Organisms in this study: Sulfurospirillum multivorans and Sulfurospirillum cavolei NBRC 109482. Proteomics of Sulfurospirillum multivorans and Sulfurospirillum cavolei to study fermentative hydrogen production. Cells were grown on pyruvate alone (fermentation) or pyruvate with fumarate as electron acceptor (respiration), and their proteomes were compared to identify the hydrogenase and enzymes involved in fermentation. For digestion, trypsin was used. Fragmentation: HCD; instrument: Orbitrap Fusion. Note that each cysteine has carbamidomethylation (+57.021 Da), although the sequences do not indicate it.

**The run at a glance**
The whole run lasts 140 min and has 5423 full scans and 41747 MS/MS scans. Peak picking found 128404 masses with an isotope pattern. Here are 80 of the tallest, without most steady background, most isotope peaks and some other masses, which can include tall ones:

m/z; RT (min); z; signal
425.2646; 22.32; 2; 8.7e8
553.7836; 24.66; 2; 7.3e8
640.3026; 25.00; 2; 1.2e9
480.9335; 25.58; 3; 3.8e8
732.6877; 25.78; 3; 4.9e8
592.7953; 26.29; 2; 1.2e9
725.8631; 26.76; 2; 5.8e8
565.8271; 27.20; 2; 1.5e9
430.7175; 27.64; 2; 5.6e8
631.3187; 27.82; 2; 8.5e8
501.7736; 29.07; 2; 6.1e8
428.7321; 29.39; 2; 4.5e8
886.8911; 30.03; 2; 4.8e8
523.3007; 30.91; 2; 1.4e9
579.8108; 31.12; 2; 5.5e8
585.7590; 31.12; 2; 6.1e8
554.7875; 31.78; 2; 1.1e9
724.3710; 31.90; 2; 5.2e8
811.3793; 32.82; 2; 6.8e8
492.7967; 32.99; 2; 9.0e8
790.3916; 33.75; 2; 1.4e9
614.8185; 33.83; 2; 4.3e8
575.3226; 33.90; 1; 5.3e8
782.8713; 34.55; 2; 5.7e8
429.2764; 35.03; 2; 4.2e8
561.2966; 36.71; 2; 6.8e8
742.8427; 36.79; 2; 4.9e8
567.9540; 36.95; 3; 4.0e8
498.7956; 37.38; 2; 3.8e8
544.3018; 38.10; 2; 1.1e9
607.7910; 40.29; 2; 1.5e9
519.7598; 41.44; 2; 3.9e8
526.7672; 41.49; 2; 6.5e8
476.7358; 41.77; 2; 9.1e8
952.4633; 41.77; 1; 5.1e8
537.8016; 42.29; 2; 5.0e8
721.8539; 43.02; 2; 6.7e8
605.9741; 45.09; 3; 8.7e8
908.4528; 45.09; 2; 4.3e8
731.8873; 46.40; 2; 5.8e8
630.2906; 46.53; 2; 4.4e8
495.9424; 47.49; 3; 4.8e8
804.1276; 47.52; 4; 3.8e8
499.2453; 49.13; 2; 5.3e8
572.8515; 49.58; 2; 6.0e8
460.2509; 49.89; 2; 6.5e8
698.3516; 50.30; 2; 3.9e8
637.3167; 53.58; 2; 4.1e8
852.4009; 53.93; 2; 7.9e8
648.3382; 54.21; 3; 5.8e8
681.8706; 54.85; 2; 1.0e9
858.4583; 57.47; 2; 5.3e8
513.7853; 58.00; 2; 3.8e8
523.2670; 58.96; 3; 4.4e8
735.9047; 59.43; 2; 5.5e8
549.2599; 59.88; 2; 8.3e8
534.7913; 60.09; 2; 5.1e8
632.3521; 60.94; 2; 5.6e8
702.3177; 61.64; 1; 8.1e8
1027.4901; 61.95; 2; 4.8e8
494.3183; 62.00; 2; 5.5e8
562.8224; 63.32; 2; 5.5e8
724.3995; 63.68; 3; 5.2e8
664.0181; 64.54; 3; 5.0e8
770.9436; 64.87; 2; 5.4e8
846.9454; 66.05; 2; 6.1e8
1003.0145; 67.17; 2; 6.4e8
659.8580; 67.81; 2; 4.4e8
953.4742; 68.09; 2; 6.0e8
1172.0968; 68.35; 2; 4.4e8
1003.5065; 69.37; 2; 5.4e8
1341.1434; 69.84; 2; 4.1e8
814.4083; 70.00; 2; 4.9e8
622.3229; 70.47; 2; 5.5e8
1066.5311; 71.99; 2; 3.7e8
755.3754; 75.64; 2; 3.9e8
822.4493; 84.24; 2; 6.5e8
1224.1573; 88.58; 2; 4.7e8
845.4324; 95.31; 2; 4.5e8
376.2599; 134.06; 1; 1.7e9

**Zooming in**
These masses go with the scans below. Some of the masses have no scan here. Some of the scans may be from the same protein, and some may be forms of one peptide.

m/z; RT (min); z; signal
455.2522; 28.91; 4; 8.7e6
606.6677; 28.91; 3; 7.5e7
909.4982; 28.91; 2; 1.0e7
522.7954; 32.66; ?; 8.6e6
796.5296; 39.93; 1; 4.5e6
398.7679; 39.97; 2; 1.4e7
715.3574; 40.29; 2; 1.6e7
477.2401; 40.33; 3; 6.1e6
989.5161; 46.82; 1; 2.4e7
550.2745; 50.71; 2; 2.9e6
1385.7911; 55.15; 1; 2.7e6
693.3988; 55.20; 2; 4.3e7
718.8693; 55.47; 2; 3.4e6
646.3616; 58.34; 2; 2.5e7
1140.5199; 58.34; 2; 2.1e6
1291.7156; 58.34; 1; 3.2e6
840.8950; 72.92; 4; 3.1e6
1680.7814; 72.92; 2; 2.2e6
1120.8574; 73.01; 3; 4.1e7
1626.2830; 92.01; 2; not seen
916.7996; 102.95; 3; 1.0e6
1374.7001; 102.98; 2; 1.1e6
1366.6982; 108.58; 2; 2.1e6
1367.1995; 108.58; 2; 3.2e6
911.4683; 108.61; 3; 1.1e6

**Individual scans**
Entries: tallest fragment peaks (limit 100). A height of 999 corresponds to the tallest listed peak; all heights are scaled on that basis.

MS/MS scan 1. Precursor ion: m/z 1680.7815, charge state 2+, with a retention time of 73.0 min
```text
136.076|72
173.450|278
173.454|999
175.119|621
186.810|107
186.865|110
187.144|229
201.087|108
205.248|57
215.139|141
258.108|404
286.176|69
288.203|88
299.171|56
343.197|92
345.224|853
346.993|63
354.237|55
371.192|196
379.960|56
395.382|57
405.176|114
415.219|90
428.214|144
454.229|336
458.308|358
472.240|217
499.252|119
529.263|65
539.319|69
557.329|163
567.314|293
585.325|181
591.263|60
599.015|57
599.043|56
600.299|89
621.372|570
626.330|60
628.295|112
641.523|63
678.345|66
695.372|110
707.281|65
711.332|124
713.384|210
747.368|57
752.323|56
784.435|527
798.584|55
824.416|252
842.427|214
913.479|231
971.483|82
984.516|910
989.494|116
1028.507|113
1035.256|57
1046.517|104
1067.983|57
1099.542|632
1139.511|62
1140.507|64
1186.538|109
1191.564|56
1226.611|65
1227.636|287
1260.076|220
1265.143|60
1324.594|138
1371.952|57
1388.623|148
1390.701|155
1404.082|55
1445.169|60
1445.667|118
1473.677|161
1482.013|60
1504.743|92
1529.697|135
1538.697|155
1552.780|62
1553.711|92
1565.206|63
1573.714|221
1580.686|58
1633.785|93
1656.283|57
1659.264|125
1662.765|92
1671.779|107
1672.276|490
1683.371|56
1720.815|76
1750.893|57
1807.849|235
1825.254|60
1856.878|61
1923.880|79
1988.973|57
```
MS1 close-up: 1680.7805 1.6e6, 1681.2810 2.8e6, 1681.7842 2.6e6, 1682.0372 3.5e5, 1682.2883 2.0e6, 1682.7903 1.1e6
Candidate sequences:
1) TIAEGLQEFGYQTDSSENYKDAEYYIGIR (prob. 0.99)
Ions assigned: 136.076 [immonium Y], 175.119 [y1], 187.144 [a2], 201.087 [int. AE], 215.139 [b2], 258.108 [int. QE], 286.176 [b3], 288.203 [y2], 299.171 [int. GLQ], 345.224 [y3], 371.192 [int. LQE], 405.176 [int. QEF], 415.219 [b4], 428.214 [int. EGLQ], 454.229 [b5-H2O], 458.308 [y4], 472.240 [b5], 557.329 [a6], 567.314 [b6-H2O], 585.325 [b6], 621.372 [y5], 695.372 [b7-H2O], 713.384 [b7], 784.435 [y6], 824.416 [b8-H2O], 842.427 [b8], 913.479 [y7], 971.483 [b9-H2O], 984.516 [y8], 989.494 [b9], 1028.507 [b10-H2O], 1046.517 [b10], 1067.983 [y18-NH3 2+], 1099.542 [y9], 1186.538 [y20 2+], 1191.564 [b11-H2O], 1227.636 [y10], 1260.076 [y21 2+], 1324.594 [y22 2+], 1388.623 [y23 2+], 1390.701 [y11], 1445.169 [y24 2+], 1445.667 [y24 2+ 13C], 1473.677 [y25 2+], 1504.743 [y12], 1529.697 [y26-NH3 2+], 1553.711 [b14], 1565.206 [y27-NH3 2+], 1573.714 [y27 2+], 1633.785 [y13], 1671.779 [parent-H2O 2+], 1672.276 [parent-NH3 2+], 1720.815 [y14], 1807.849 [y15]

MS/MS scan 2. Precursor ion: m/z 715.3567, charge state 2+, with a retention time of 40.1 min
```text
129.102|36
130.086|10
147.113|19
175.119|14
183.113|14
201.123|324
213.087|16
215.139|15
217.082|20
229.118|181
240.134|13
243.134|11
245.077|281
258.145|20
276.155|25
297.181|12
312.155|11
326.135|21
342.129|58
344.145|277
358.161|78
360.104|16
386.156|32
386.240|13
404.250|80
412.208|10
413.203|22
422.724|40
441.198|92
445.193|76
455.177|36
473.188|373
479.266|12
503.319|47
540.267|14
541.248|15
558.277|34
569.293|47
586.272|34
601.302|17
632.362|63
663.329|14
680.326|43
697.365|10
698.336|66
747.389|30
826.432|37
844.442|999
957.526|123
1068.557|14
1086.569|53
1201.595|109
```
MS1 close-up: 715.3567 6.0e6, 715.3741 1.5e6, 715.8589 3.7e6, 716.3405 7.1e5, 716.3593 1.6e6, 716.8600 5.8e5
Candidate sequences:
1) DLDEIPDEVKEK (prob. 0.99)
Ions assigned: 129.102 [y1-H2O], 130.086 [y1-NH3], 147.113 [y1], 201.123 [a2], 213.087 [int. PD], 215.139 [int. EI-CO], 217.082 [int. DE-CO], 229.118 [b2], 243.134 [int. EI], 245.077 [int. DE], 258.145 [y2-H2O], 276.155 [y2], 326.135 [b3-H2O], 342.129 [int. PDE], 344.145 [b3], 358.161 [int. LDE], 386.240 [y3-H2O], 404.250 [y3], 422.724 [y7 2+], 441.198 [int. PDEV], 445.193 [a4], 455.177 [b4-H2O], 473.188 [b4], 479.266 [y8 2+], 503.319 [y4], 558.277 [a5], 569.293 [int. PDEVK], 586.272 [b5], 601.302 [y10 2+], 632.362 [y5], 698.336 [int. PDEVKE], 747.389 [y6], 826.432 [y7-H2O], 844.442 [y7], 957.526 [y8], 1068.557 [y9-H2O], 1086.569 [y9], 1201.595 [y10]

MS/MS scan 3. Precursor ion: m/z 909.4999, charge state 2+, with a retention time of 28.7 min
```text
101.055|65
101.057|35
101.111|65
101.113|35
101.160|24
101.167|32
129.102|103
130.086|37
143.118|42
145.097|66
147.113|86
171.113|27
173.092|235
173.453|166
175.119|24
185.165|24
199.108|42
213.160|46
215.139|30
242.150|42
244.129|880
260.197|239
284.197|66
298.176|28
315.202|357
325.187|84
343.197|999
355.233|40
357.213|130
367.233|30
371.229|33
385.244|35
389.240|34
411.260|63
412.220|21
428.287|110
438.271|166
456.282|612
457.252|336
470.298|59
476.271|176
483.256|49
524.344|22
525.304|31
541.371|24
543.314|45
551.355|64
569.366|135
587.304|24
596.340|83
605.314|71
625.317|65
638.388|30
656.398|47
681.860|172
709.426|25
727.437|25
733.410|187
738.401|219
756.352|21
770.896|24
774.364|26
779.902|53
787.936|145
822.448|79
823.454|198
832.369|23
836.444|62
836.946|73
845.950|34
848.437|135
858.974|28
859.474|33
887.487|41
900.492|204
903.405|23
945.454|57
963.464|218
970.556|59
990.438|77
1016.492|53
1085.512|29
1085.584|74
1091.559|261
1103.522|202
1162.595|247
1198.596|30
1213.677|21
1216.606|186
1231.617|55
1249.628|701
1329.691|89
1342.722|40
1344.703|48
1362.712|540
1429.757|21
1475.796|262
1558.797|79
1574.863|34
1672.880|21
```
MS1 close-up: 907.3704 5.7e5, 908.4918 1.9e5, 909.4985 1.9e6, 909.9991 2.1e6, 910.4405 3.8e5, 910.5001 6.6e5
Candidate sequences:
1) TAAVIISAKDDKESEIK (prob. 0.99)
Ions assigned: 129.102 [y1-H2O], 130.086 [y1-NH3], 143.118 [int. AV-CO], 145.097 [a2], 147.113 [y1], 171.113 [int. AV], 173.092 [b2], 185.165 [int. VI-CO], 213.160 [int. VI], 242.150 [int. AAV], 244.129 [b3], 260.197 [y2], 284.197 [int. AVI], 315.202 [a4], 325.187 [b4-H2O], 343.197 [b4], 355.233 [int. AAVI], 371.229 [y3-H2O], 385.244 [int. IISA], 389.240 [y3], 428.287 [a5], 438.271 [b5-H2O], 456.282 [b5], 476.271 [y4], 541.371 [a6], 551.355 [b6-H2O], 569.366 [b6], 587.304 [y5-H2O], 605.314 [y5], 625.317 [y11 2+], 638.388 [b7-H2O], 656.398 [b7], 681.860 [y12 2+], 709.426 [b8-H2O], 727.437 [b8], 733.410 [y6], 738.401 [y13 2+], 770.896 [b15-H2O 2+], 779.902 [b15 2+], 787.936 [y14 2+], 823.454 [y15 2+], 836.444 [b16 2+], 836.946 [b16 2+ 13C], 848.437 [y7], 858.974 [y16 2+], 859.474 [y16 2+ 13C], 900.492 [parent-H2O 2+], 945.454 [y8-H2O], 963.464 [y8], 970.556 [b10], 1085.584 [b11], 1091.559 [y9], 1162.595 [y10], 1213.677 [b12], 1231.617 [y11-H2O], 1249.628 [y11], 1342.722 [b13], 1344.703 [y12-H2O], 1362.712 [y12], 1429.757 [b14], 1475.796 [y13], 1558.797 [b15], 1574.863 [y14]

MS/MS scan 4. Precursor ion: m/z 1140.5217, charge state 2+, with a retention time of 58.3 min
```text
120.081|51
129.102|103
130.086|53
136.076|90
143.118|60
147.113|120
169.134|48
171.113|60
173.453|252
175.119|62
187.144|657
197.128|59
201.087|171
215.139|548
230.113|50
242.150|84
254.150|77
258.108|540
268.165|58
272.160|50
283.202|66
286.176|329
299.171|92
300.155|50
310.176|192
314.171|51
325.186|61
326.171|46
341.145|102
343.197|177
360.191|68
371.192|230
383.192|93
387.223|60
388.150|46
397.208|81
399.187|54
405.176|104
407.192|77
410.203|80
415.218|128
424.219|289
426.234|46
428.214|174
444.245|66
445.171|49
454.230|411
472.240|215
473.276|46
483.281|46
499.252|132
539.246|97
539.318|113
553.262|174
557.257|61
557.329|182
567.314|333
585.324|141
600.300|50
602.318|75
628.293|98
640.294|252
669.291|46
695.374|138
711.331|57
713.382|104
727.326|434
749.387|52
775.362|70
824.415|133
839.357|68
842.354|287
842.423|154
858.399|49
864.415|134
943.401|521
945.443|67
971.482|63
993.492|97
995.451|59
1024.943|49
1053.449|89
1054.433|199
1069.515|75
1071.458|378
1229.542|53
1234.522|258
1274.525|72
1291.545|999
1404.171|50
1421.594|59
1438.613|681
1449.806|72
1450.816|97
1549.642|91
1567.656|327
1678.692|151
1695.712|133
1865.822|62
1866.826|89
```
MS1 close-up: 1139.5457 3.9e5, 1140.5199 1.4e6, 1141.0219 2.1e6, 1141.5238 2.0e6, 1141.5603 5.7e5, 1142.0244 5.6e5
Against scan 1, this peptide measures about 1080.52 Da lighter. Shared peaks include scan 1's b2, b3, b4, b5, b6, b7 and b8. Shifted by that mass: scan 1's y10 to 147.113 (y1 here), y11 to 310.176 (y2 here), y12 to 424.219 (y3 here), y13 to 553.262 (y4 here), y14 to 640.294 (y5 here).
Candidate sequences:
1) TIAEGLQEFGYQTDSSENYK (prob. 0.99)
Ions assigned: 120.081 [immonium F], 129.102 [y1-H2O], 130.086 [y1-NH3], 136.076 [immonium Y], 143.118 [int. GL-CO], 147.113 [y1], 171.113 [int. GL], 187.144 [a2], 197.128 [b2-H2O], 201.087 [int. AE], 215.139 [b2], 230.113 [int. QT], 242.150 [int. LQ], 258.108 [int. QE], 268.165 [b3-H2O], 286.176 [b3], 299.171 [int. GLQ], 300.155 [int. EGL], 310.176 [y2], 314.171 [int. IAE], 371.192 [int. LQE], 387.223 [a4], 397.208 [b4-H2O], 405.176 [int. QEF], 407.192 [y3-NH3], 415.218 [b4], 424.219 [y3], 428.214 [int. EGLQ], 444.245 [a5], 454.230 [b5-H2O], 472.240 [b5], 553.262 [y4], 557.329 [a6], 567.314 [b6-H2O], 585.324 [b6], 640.294 [y5], 695.374 [b7-H2O], 713.382 [b7], 727.326 [y6], 824.415 [b8-H2O], 839.357 [y14-H2O 2+], 842.354 [y7], 842.423 [b8], 943.401 [y8], 971.482 [b9-H2O], 1024.943 [y18-NH3 2+], 1053.449 [y9-H2O], 1054.433 [y9-NH3], 1071.458 [y9], 1234.522 [y10], 1274.525 [y11-NH3], 1291.545 [y11], 1421.594 [y12-NH3], 1438.613 [y12], 1549.642 [y13-H2O], 1567.656 [y13], 1678.692 [y14-NH3], 1695.712 [y14], 1865.822 [y16], 1866.826 [y16 13C]

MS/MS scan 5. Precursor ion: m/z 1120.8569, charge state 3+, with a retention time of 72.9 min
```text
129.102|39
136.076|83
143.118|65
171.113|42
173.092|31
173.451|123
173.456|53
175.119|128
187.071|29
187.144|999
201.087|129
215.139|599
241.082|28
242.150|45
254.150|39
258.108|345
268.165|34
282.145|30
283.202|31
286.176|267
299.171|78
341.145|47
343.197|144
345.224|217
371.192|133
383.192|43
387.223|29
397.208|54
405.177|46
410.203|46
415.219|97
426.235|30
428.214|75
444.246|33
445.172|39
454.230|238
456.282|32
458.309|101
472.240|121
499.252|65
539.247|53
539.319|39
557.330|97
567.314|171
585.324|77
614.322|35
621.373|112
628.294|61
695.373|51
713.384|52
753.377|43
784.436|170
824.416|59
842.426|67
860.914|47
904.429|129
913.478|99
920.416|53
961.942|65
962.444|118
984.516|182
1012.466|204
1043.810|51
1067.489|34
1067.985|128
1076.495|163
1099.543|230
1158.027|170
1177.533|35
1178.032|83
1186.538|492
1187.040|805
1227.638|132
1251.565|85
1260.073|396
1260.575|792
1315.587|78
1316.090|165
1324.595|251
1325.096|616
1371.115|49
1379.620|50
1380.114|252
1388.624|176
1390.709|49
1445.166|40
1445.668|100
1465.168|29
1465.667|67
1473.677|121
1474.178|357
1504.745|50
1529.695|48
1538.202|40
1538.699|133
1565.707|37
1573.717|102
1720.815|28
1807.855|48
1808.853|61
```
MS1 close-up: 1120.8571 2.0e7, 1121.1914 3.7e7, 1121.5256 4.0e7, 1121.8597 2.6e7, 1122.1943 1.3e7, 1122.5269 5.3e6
Same neutral mass as scan 1, in a different charge state and at about the same time. The peaks in common include scan 1's y15, y20 2+, y21 2+, y22 2+, y23 2+, y24 2+, y25 2+ and y27 2+.
Candidate sequences:
1) TIAEGLQEFGYQTDSSENYKDAEYYIGIR (prob. 0.99)
Ions assigned: 136.076 [immonium Y], 143.118 [int. GL-CO], 171.113 [int. GL], 173.092 [int. AE-CO], 175.119 [y1], 187.071 [int. EG], 187.144 [a2], 201.087 [int. AE], 215.139 [b2], 242.150 [int. LQ], 258.108 [int. QE], 268.165 [b3-H2O], 286.176 [b3], 299.171 [int. GLQ], 345.224 [y3], 371.192 [int. LQE], 387.223 [a4], 397.208 [b4-H2O], 405.177 [int. QEF], 415.219 [b4], 428.214 [int. EGLQ], 444.246 [a5], 454.230 [b5-H2O], 458.309 [y4], 472.240 [b5], 557.330 [a6], 567.314 [b6-H2O], 585.324 [b6], 614.322 [y10 2+], 621.373 [y5], 695.373 [b7-H2O], 713.384 [b7], 784.436 [y6], 824.416 [b8-H2O], 842.426 [b8], 860.914 [y14 2+], 904.429 [y15 2+], 913.478 [y7], 961.942 [y16 2+], 962.444 [y16 2+ 13C], 984.516 [y8], 1012.466 [y17 2+], 1067.489 [y18-H2O 2+], 1067.985 [y18-NH3 2+], 1076.495 [y18 2+], 1099.543 [y9], 1158.027 [y19 2+], 1177.533 [y20-H2O 2+], 1178.032 [y20-NH3 2+], 1186.538 [y20 2+], 1187.040 [y20 2+ 13C], 1227.638 [y10], 1251.565 [y21-NH3 2+], 1260.073 [y21 2+], 1260.575 [y21 2+ 13C], 1315.587 [y22-H2O 2+], 1316.090 [y22-NH3 2+], 1324.595 [y22 2+], 1325.096 [y22 2+ 13C], 1379.620 [y23-H2O 2+], 1380.114 [y23-NH3 2+], 1388.624 [y23 2+], 1390.709 [y11], 1445.166 [y24 2+], 1445.668 [y24 2+ 13C], 1465.168 [y25-NH3 2+], 1465.667 [y25-NH3 2+ 13C], 1473.677 [y25 2+], 1474.178 [y25 2+ 13C], 1504.745 [y12], 1529.695 [y26-NH3 2+], 1538.202 [y26 2+], 1538.699 [y26 2+ 13C], 1573.717 [y27 2+], 1720.815 [y14], 1807.855 [y15], 1808.853 [y15 13C]

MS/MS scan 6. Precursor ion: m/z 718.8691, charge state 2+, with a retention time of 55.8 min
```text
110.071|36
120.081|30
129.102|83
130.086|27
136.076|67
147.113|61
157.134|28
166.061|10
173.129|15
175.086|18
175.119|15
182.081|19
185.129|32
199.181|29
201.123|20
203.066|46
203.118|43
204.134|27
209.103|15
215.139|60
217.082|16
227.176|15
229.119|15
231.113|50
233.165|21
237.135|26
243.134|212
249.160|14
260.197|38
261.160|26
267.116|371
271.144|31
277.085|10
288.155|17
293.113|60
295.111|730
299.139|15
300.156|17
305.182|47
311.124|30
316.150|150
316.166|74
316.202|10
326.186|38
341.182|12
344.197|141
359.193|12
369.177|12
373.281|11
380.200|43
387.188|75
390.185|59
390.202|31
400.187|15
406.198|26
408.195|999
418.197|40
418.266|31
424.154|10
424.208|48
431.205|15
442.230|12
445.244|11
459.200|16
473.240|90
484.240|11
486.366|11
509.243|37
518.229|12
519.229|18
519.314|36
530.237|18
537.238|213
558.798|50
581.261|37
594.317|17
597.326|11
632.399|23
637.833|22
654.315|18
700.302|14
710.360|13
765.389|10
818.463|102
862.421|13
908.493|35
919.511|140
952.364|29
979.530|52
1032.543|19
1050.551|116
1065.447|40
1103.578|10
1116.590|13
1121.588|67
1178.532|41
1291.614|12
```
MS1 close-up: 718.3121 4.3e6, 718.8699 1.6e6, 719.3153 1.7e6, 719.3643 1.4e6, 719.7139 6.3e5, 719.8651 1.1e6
Candidate sequences:
1) SDLAMTGELTLTGK (prob. 0.99)
Ions assigned: 129.102 [y1-H2O], 130.086 [y1-NH3], 147.113 [y1], 203.066 [b2], 204.134 [y2], 288.155 [a3], 305.182 [y3], 316.150 [b3], 359.193 [a4], 369.177 [b4-H2O], 387.188 [b4], 418.266 [y4], 518.229 [b5], 519.314 [y5], 632.399 [y6], 710.360 [parent-NH3 2+], 818.463 [y8], 919.511 [y9], 1032.543 [y10-H2O], 1050.551 [y10], 1103.578 [y11-H2O], 1121.588 [y11]

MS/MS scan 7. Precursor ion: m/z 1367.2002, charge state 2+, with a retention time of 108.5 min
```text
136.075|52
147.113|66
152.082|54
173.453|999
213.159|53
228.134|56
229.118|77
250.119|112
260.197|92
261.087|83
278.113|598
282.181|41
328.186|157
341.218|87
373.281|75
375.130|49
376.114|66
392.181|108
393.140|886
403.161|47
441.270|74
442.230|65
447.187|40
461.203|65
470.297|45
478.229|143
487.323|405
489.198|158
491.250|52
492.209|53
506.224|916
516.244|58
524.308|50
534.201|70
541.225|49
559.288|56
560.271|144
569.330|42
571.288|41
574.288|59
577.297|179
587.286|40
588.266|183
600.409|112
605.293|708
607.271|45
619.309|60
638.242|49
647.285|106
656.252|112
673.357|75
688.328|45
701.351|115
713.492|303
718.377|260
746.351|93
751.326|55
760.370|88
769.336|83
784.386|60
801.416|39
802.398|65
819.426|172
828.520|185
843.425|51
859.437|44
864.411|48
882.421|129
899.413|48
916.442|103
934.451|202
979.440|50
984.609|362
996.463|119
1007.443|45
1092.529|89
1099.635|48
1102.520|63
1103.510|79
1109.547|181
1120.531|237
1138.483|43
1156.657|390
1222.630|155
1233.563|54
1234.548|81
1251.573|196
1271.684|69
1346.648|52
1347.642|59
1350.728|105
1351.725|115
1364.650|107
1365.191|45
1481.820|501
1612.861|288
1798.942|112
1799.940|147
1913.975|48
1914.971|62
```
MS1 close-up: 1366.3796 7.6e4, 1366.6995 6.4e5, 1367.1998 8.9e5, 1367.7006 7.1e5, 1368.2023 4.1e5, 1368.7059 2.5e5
Candidate sequences:
1) NYDLVLTDWMLPDGDGVDLINLIK with an M+1 precursor (prob. 0.99)
Ions assigned: 136.075 [immonium Y], 147.113 [y1], 213.159 [int. LV], 228.134 [int. IN], 229.118 [int. DL], 250.119 [a2], 260.197 [y2], 261.087 [b2-NH3], 278.113 [b2], 328.186 [int. DLV], 341.218 [int. LIN], 373.281 [y3], 375.130 [b3-H2O], 376.114 [b3-NH3], 392.181 [int. YDL], 393.140 [b3], 403.161 [int. TDW], 441.270 [int. DLVL], 470.297 [y4-NH3], 478.229 [a4], 487.323 [y4], 489.198 [b4-NH3], 491.250 [int. YDLV], 506.224 [b4], 516.244 [int. LTDW], 534.201 [int. TDWM], 541.225 [int. PDGDGV], 577.297 [a5], 587.286 [b5-H2O], 588.266 [b5-NH3], 600.409 [y5], 605.293 [b5], 701.351 [b6-NH3], 713.492 [y6], 718.377 [b6], 801.416 [b7-H2O], 802.398 [b7-NH3], 819.426 [b7], 828.520 [y7], 916.442 [b8-H2O], 934.451 [b8], 984.609 [y9], 1092.529 [a9], 1099.635 [y10], 1102.520 [b9-H2O], 1103.510 [b9-NH3], 1120.531 [b9], 1156.657 [y11], 1233.563 [b10-H2O], 1234.548 [b10-NH3], 1251.573 [b10], 1271.684 [y12], 1346.648 [b11-H2O], 1347.642 [b11-H2O 13C], 1350.728 [y13-H2O], 1351.725 [y13-H2O 13C], 1364.650 [b11], 1481.820 [y14], 1612.861 [y15], 1798.942 [y16], 1799.940 [y16 13C], 1913.975 [y17], 1914.971 [y17 13C]

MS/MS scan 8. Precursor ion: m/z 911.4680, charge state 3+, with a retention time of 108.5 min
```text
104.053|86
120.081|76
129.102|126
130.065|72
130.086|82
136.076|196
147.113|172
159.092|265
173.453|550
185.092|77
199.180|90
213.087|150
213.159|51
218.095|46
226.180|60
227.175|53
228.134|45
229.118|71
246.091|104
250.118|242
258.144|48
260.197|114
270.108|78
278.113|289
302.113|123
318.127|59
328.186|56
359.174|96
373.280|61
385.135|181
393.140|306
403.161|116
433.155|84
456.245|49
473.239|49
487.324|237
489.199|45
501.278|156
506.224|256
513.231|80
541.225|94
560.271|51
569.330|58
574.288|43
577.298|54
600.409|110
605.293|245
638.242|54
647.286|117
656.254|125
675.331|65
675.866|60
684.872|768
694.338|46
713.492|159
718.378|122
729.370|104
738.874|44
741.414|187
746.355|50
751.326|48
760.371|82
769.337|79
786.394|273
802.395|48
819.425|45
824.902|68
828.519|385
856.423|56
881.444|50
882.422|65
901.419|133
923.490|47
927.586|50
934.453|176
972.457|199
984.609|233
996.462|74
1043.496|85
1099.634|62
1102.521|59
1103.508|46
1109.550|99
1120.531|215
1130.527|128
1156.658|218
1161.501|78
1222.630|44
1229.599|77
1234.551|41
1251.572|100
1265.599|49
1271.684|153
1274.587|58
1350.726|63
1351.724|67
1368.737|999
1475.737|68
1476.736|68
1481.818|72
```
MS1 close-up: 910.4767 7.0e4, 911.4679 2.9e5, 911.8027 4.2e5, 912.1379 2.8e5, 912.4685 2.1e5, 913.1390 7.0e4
Candidate sequences:
1) NYDLVLTDWMLPDGDGVDLINLIK (prob. 0.99)
Ions assigned: 104.053 [immonium M], 129.102 [y1-H2O], 130.086 [y1-NH3], 136.076 [immonium Y], 147.113 [y1], 159.092 [immonium W], 185.092 [int. PD-CO], 199.180 [int. LI-CO], 213.087 [int. PD], 213.159 [int. LV], 227.175 [int. LI], 228.134 [int. IN], 229.118 [int. DL], 250.118 [a2], 260.197 [y2], 270.108 [int. PDG], 278.113 [b2], 302.113 [int. DW], 318.127 [int. WM], 328.186 [int. DLV], 373.280 [y3], 385.135 [int. PDGD], 393.140 [b3], 403.161 [int. TDW], 433.155 [int. DWM], 456.245 [int. DLIN], 487.324 [y4], 489.199 [b4-NH3], 506.224 [b4], 541.225 [int. PDGDGV], 577.298 [a5], 600.409 [y5], 605.293 [b5], 675.866 [y13-H2O 2+], 684.872 [y13 2+], 713.492 [y6], 718.378 [b6], 741.414 [y14 2+], 802.395 [b7-NH3], 819.425 [b7], 828.519 [y7], 927.586 [y8], 934.453 [b8], 984.609 [y9], 1099.634 [y10], 1102.521 [b9-H2O], 1103.508 [b9-NH3], 1120.531 [b9], 1156.658 [y11], 1234.551 [b10-NH3], 1251.572 [b10], 1271.684 [y12], 1350.726 [y13-H2O], 1351.724 [y13-H2O 13C], 1368.737 [y13], 1481.818 [y14]

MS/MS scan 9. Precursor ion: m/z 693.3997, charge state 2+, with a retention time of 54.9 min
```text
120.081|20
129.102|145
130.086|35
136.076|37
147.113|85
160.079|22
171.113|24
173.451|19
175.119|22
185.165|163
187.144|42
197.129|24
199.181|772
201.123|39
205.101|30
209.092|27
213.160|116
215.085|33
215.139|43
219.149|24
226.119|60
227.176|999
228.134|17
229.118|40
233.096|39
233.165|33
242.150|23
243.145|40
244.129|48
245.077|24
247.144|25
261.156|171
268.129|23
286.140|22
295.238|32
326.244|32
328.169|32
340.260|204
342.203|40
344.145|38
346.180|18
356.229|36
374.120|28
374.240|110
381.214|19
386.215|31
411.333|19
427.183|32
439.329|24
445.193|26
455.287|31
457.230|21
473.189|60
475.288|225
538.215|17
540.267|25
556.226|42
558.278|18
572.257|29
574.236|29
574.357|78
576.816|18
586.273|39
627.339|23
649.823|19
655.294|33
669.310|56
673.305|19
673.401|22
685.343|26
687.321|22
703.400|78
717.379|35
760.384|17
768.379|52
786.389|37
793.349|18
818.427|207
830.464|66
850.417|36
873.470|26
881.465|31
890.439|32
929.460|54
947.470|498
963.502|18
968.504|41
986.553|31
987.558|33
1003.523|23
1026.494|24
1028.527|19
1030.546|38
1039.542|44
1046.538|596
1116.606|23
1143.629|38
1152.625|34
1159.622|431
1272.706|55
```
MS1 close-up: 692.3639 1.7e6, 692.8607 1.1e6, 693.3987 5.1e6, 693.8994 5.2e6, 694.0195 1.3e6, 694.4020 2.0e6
Candidate sequences:
1) ILIVEDEVTLNK (prob. 0.99)
Ions assigned: 129.102 [y1-H2O], 130.086 [y1-NH3], 147.113 [y1], 185.165 [int. IV-CO], 187.144 [int. TL-CO], 197.129 [int. TL-H2O], 199.181 [a2], 201.123 [int. VT], 213.160 [int. IV], 215.139 [int. TL], 227.176 [b2], 228.134 [int. LN], 229.118 [int. VE], 243.145 [y2-H2O], 244.129 [y2-NH3], 245.077 [int. ED], 261.156 [y2], 326.244 [int. LIV], 340.260 [b3], 342.203 [int. IVE], 344.145 [int. VED], 356.229 [y3-H2O], 374.120 [int. EDE], 374.240 [y3], 411.333 [a4], 439.329 [b4], 445.193 [int. DEVT], 455.287 [int. LIVE], 457.230 [int. IVED], 473.189 [int. VEDE], 475.288 [y4], 574.357 [y5], 703.400 [y6], 818.427 [y7], 929.460 [y8-H2O], 947.470 [y8], 1028.527 [y9-H2O], 1046.538 [y9], 1159.622 [y10], 1272.706 [y11]

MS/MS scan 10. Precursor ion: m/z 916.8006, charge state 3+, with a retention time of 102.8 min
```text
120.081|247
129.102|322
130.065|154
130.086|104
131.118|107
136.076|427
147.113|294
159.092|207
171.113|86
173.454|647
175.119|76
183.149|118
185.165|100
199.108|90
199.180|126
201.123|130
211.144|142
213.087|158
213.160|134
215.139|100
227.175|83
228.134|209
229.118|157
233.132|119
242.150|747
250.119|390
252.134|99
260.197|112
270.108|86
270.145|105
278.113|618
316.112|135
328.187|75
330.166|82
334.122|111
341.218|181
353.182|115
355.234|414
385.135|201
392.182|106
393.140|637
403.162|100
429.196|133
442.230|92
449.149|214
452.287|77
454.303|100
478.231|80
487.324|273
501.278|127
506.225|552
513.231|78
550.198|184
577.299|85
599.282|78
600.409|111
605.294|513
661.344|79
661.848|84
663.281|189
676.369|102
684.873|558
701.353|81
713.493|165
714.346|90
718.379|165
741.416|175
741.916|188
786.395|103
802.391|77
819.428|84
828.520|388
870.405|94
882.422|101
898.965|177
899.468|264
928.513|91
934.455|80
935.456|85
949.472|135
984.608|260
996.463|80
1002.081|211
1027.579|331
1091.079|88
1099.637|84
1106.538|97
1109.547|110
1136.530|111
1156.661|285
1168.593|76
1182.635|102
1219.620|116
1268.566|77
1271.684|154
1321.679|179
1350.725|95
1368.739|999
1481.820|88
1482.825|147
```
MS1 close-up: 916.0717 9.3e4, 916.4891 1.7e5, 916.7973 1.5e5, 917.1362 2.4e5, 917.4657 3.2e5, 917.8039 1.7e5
Against scan 8, this peptide measures about 16.00 Da heavier. The peaks in common include scan 8's y9, y10, y11, y12, y13, y13 2+, y14 and y14 2+.
Candidate sequences:
1) NYDLVLTDWM[Oxidation]LPDGDGVDLINLIK (prob. 0.95)
Ions assigned: 129.102 [y1-H2O], 130.086 [y1-NH3], 136.076 [immonium Y], 147.113 [y1], 159.092 [immonium W], 183.149 [int. LP-CO], 185.165 [int. LV-CO], 199.180 [int. LI-CO], 201.123 [int. DL-CO], 211.144 [int. LP], 213.087 [int. PD], 213.160 [int. LV], 215.139 [int. LT], 227.175 [int. LI], 228.134 [int. IN], 229.118 [int. DL], 250.119 [a2], 260.197 [y2], 270.108 [int. PDG], 278.113 [b2], 328.187 [int. DLV], 330.166 [int. LTD], 334.122 [int. WM[Oxidation]], 341.218 [int. LIN], 385.135 [int. PDGD], 392.182 [int. YDL], 393.140 [b3], 403.162 [int. TDW], 449.149 [int. DWM[Oxidation]], 454.303 [int. LINL], 478.231 [a4], 487.324 [y4], 506.225 [b4], 550.198 [int. TDWM[Oxidation]], 577.299 [a5], 600.409 [y5], 605.294 [b5], 684.873 [y13 2+], 701.353 [b6-NH3], 713.493 [y6], 718.379 [b6], 741.416 [y14 2+], 741.916 [y14 2+ 13C], 802.391 [b7-NH3], 819.428 [b7], 828.520 [y7], 898.965 [y16-H2O 2+], 899.468 [y16-NH3 2+], 934.455 [b8], 935.456 [b8 13C], 984.608 [y9], 1099.637 [y10], 1156.661 [y11], 1271.684 [y12], 1350.725 [y13-H2O], 1368.739 [y13], 1481.820 [y14], 1482.825 [y14 13C]

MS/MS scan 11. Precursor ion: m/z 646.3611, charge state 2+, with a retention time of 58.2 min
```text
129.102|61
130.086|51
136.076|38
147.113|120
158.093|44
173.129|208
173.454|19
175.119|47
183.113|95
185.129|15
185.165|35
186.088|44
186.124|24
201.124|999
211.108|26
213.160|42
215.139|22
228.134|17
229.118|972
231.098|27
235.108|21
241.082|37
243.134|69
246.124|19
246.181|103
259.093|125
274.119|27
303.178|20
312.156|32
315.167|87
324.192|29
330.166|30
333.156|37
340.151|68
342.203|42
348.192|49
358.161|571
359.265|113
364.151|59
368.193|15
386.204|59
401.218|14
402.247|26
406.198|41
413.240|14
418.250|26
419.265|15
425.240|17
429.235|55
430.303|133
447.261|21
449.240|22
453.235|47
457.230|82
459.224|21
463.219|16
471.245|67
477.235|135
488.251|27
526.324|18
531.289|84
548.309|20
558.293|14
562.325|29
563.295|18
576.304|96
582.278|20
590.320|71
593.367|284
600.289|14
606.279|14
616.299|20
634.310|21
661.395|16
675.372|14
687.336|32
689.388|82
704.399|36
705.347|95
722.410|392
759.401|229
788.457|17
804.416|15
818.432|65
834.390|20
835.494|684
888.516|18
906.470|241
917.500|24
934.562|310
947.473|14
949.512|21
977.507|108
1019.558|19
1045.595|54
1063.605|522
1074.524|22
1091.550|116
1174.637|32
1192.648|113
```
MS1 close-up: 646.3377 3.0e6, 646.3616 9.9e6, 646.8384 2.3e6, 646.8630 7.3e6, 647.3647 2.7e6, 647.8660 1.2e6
Candidate sequences:
1) VEEVLEYALVK (prob. 0.99)
Ions assigned: 129.102 [y1-H2O], 130.086 [y1-NH3], 136.076 [immonium Y], 147.113 [y1], 185.129 [int. AL], 185.165 [int. VL-CO], 201.124 [a2], 211.108 [b2-H2O], 213.160 [int. VL], 215.139 [int. LE-CO], 229.118 [b2], 231.098 [int. EE-CO], 235.108 [int. YA], 241.082 [int. EE-H2O], 243.134 [int. LE], 246.181 [y2], 259.093 [int. EE], 324.192 [int. EVL-H2O], 330.166 [a3], 340.151 [b3-H2O], 342.203 [int. EVL], 348.192 [int. YAL], 358.161 [b3], 359.265 [y3], 364.151 [int. EYA], 406.198 [int. LEY], 418.250 [y7 2+], 429.235 [a4], 430.303 [y4], 447.261 [int. YALV], 457.230 [b4], 471.245 [int. EEVL], 477.235 [int. LEYA], 593.367 [y5], 704.399 [y6-H2O], 722.410 [y6], 835.494 [y7], 934.562 [y8], 1045.595 [y9-H2O], 1063.605 [y9], 1174.637 [y10-H2O], 1192.648 [y10]

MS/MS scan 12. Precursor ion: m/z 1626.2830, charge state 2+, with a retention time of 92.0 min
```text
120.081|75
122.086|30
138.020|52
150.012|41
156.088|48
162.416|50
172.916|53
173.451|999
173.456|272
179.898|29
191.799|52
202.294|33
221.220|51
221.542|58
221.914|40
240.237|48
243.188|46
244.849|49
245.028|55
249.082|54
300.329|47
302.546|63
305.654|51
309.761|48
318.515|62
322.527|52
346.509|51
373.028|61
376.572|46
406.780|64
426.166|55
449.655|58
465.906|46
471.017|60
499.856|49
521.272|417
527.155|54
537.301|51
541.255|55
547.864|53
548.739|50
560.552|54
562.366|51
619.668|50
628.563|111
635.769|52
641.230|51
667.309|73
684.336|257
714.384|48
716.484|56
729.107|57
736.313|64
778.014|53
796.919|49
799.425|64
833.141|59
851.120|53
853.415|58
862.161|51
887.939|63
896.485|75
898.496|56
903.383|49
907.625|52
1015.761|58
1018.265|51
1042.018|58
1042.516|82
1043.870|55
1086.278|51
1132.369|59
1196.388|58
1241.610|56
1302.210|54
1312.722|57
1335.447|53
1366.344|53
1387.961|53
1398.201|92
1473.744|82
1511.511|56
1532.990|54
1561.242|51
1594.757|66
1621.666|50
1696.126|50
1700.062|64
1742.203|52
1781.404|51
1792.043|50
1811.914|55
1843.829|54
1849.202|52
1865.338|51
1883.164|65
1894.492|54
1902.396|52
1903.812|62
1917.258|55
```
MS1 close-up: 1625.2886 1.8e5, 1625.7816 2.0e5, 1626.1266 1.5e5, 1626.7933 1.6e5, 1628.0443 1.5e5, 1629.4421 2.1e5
Candidate sequences: not identified

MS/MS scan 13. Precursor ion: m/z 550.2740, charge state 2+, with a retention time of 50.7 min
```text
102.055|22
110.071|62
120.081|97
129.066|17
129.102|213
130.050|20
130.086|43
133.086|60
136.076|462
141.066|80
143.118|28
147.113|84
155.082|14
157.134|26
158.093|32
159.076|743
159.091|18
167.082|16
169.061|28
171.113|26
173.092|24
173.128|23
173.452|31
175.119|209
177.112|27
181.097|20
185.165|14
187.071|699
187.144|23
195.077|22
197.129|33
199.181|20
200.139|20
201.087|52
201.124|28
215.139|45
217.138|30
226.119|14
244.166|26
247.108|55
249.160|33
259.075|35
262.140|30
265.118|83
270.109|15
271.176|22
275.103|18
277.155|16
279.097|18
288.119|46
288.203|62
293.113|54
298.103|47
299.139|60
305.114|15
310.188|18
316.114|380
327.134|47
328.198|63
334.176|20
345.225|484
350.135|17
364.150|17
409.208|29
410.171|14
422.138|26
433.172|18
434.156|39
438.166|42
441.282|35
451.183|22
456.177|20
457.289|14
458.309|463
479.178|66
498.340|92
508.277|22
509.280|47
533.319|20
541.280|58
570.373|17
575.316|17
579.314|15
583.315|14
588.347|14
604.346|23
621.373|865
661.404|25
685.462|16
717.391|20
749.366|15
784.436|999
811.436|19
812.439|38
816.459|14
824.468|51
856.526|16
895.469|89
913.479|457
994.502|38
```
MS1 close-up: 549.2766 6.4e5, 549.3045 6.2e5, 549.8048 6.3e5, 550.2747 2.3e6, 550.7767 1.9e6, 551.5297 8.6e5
Compared with scan 1, this peptide measures about 2261.01 Da lighter. Shared peaks include that scan's y1, y2, y3, y4, y5, y6 and y7.
Candidate sequences:
1) DAEYYIGIR (prob. 0.99)
Ions assigned: 102.055 [immonium E], 136.076 [immonium Y], 143.118 [int. IG-CO], 158.093 [y1-NH3], 159.076 [a2], 169.061 [b2-H2O], 171.113 [int. IG], 173.092 [int. AE-CO], 175.119 [y1], 187.071 [b2], 201.087 [int. AE], 249.160 [int. YI-CO], 265.118 [int. EY-CO], 271.176 [y2-NH3], 275.103 [int. EY-H2O], 277.155 [int. YI], 288.119 [a3], 288.203 [y2], 293.113 [int. EY], 298.103 [b3-H2O], 299.139 [int. YY-CO], 316.114 [b3], 327.134 [int. YY], 328.198 [y3-NH3], 334.176 [int. YIG], 345.225 [y3], 364.150 [int. AEY], 438.166 [int. EYY-H2O], 441.282 [y4-NH3], 451.183 [a4], 456.177 [int. EYY], 458.309 [y4], 479.178 [b4], 604.346 [y5-NH3], 621.373 [y5], 784.436 [y6], 895.469 [y7-H2O], 913.479 [y7]

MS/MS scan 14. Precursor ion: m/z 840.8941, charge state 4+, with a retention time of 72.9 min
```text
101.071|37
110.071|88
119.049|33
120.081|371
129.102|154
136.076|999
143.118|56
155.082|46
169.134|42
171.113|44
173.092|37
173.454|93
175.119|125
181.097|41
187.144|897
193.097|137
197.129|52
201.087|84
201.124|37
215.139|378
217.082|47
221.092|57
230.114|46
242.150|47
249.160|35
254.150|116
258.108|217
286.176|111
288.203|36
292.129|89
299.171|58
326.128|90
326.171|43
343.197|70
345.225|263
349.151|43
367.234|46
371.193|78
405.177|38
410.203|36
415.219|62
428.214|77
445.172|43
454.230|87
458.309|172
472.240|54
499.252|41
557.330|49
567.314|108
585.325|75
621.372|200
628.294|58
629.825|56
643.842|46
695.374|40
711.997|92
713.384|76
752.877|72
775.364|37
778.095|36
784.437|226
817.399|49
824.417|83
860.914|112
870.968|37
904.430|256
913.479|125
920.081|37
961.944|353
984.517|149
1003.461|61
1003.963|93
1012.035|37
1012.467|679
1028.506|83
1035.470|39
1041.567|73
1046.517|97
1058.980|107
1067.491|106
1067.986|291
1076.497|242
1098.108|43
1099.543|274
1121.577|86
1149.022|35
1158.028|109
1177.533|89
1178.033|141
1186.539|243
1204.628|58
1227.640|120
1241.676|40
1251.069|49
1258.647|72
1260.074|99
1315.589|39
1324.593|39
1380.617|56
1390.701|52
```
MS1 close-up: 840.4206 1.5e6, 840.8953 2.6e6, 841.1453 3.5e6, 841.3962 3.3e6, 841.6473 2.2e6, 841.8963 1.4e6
The same neutral mass as scan 1, at another charge and at about the same time. Recurring here: scan 1's y7, y8, y9, y10, y11, y20 2+, y21 2+ and y22 2+.
Candidate sequences:
1) TIAEGLQEFGYQTDSSENYKDAEYYIGIR (prob. 0.99)
Ions assigned: 101.071 [immonium Q], 120.081 [immonium F], 136.076 [immonium Y], 143.118 [int. GL-CO], 171.113 [int. GL], 173.092 [int. AE-CO], 175.119 [y1], 187.144 [a2], 193.097 [int. GY-CO], 197.129 [b2-H2O], 201.087 [int. AE], 215.139 [b2], 217.082 [int. TD], 221.092 [int. GY], 230.114 [int. QT], 242.150 [int. LQ], 258.108 [int. QE], 286.176 [b3], 288.203 [y2], 292.129 [int. YQ], 299.171 [int. GLQ], 345.225 [y3], 349.151 [int. GYQ], 371.193 [int. LQE], 405.177 [int. QEF], 415.219 [b4], 428.214 [int. EGLQ], 454.230 [b5-H2O], 458.309 [y4], 472.240 [b5], 557.330 [a6], 567.314 [b6-H2O], 585.325 [b6], 621.372 [y5], 695.374 [b7-H2O], 713.384 [b7], 752.877 [y12 2+], 784.437 [y6], 817.399 [y13 2+], 824.417 [b8-H2O], 860.914 [y14 2+], 904.430 [y15 2+], 913.479 [y7], 961.944 [y16 2+], 984.517 [y8], 1003.461 [y17-H2O 2+], 1003.963 [y17-NH3 2+], 1012.467 [y17 2+], 1028.506 [b10-H2O], 1046.517 [b10], 1067.491 [y18-H2O 2+], 1067.986 [y18-NH3 2+], 1076.497 [y18 2+], 1099.543 [y9], 1149.022 [y19-H2O 2+], 1158.028 [y19 2+], 1177.533 [y20-H2O 2+], 1178.033 [y20-NH3 2+], 1186.539 [y20 2+], 1227.640 [y10], 1251.069 [y21-H2O 2+], 1260.074 [y21 2+], 1315.589 [y22-H2O 2+], 1324.593 [y22 2+], 1390.701 [y11]

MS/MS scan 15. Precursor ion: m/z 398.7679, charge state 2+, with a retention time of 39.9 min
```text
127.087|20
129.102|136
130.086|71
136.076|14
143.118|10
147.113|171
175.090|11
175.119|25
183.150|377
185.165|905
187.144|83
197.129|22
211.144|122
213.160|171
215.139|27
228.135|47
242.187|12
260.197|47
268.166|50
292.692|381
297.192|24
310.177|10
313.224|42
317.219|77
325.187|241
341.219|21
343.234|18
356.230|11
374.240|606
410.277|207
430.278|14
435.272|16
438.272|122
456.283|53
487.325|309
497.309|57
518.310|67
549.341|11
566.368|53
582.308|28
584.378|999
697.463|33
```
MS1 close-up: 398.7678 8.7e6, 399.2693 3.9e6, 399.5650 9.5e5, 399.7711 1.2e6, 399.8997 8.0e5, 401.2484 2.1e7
Candidate sequences:
1) VLPIGGLK (prob. 0.99)
Ions assigned: 129.102 [y1-H2O], 130.086 [y1-NH3], 147.113 [y1], 183.150 [int. LP-CO], 185.165 [a2], 211.144 [int. LP], 213.160 [b2], 228.135 [int. IGG], 242.187 [y2-H2O], 260.197 [y2], 268.166 [int. PIG], 292.692 [y6 2+], 317.219 [y3], 325.187 [int. PIGG], 341.219 [int. IGGL], 356.230 [y4-H2O], 374.240 [y4], 438.272 [int. PIGGL], 487.325 [y5], 584.378 [y6], 697.463 [y7]

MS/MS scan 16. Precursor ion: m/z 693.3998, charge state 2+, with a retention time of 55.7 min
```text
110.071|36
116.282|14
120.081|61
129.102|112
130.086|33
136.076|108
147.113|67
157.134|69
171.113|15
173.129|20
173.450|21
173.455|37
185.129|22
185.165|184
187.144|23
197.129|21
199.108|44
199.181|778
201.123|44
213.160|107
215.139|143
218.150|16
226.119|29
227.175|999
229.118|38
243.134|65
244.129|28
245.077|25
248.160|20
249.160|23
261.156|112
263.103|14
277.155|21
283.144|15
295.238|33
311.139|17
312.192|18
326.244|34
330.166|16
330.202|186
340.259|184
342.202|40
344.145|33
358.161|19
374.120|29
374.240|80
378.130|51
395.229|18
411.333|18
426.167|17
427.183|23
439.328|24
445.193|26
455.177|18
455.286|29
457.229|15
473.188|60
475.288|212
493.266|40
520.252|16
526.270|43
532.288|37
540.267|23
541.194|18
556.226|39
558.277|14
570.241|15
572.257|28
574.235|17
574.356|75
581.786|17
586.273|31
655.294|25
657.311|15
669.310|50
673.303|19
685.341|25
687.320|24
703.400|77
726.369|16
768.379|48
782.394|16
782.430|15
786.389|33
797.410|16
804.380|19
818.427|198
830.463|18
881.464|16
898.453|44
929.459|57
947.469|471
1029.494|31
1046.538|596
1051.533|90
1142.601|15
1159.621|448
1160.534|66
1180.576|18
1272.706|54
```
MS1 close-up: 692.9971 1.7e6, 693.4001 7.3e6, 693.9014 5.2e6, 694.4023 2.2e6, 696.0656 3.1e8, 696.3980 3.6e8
Same precursor as scan 9. The peaks in common include that scan's y4, y5, y6, y7, y8, y9, y10 and y11.
Candidate sequences:
1) ILIVEDEVTLNK (prob. 0.99)
Ions assigned: 129.102 [y1-H2O], 130.086 [y1-NH3], 147.113 [y1], 173.129 [int. VT-CO], 185.165 [int. IV-CO], 187.144 [int. TL-CO], 197.129 [int. TL-H2O], 199.181 [a2], 201.123 [int. VT], 213.160 [int. IV], 215.139 [int. TL], 227.175 [b2], 229.118 [int. VE], 244.129 [y2-NH3], 245.077 [int. ED], 261.156 [y2], 326.244 [int. LIV], 330.166 [int. EVT], 340.259 [b3], 342.202 [int. IVE], 344.145 [int. VED], 374.120 [int. EDE], 374.240 [y3], 411.333 [a4], 439.328 [b4], 445.193 [int. DEVT], 455.286 [int. LIVE], 457.229 [int. IVED], 473.188 [int. VEDE], 475.288 [y4], 574.356 [y5], 703.400 [y6], 818.427 [y7], 929.459 [y8-H2O], 947.469 [y8], 1046.538 [y9], 1142.601 [y10-NH3], 1159.621 [y10], 1272.706 [y11]

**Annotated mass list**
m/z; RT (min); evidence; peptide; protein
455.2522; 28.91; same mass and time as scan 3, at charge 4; TAAVIISAKDDKESEIK; Two-component system response regulator (A0AA86AJC0)
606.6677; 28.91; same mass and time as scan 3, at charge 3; TAAVIISAKDDKESEIK; Two-component system response regulator (A0AA86AJC0)
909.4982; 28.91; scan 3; TAAVIISAKDDKESEIK; Two-component system response regulator (A0AA86AJC0)
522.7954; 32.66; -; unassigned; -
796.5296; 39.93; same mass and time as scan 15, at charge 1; VLPIGGLK; lon
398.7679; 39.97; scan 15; VLPIGGLK; lon
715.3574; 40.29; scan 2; DLDEIPDEVKEK; lon
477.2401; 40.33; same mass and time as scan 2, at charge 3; DLDEIPDEVKEK; lon
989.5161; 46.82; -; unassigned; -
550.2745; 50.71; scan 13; DAEYYIGIR; Two-component system response regulator (A0AA86AJC0)
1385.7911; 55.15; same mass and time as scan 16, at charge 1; ILIVEDEVTLNK; Two-component system response regulator (A0AA86AJC0)
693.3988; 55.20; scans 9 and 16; ILIVEDEVTLNK; Two-component system response regulator (A0AA86AJC0)
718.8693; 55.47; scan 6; SDLAMTGELTLTGK; lon
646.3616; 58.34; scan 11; VEEVLEYALVK; lon
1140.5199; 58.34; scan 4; TIAEGLQEFGYQTDSSENYK; Two-component system response regulator (A0AA86AJC0)
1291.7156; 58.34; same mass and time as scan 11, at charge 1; VEEVLEYALVK; lon
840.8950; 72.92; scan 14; TIAEGLQEFGYQTDSSENYKDAEYYIGIR; Two-component system response regulator (A0AA86AJC0)
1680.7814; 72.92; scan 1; TIAEGLQEFGYQTDSSENYKDAEYYIGIR; Two-component system response regulator (A0AA86AJC0)
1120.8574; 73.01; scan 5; TIAEGLQEFGYQTDSSENYKDAEYYIGIR; Two-component system response regulator (A0AA86AJC0)
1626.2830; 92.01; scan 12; unassigned; -
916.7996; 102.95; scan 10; NYDLVLTDWM[Oxidation]LPDGDGVDLINLIK; Two-component system response regulator (A0AA86AJC0)
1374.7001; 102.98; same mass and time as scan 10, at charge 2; NYDLVLTDWM[Oxidation]LPDGDGVDLINLIK; Two-component system response regulator (A0AA86AJC0)
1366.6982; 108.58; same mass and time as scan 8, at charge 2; NYDLVLTDWMLPDGDGVDLINLIK; Two-component system response regulator (A0AA86AJC0)
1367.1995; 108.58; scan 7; NYDLVLTDWMLPDGDGVDLINLIK with an M+1 precursor; Two-component system response regulator (A0AA86AJC0)
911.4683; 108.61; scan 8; NYDLVLTDWMLPDGDGVDLINLIK; Two-component system response regulator (A0AA86AJC0)

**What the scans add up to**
- Scans 1, 3, 4, 5, 7, 8, 9, 10, 13, 14 and 16: 6 peptides of Two-component system response regulator (SMUL_0314, A0AA86AJC0). These scans cover residues 3-67 and 73-89 of its 223 residues.
- Scans 2, 6, 11 and 15: 4 peptides of Lon protease (lon, A0AA86AM78). These scans cover residues 732-753, 777-788 and 797-807 of its 807 residues.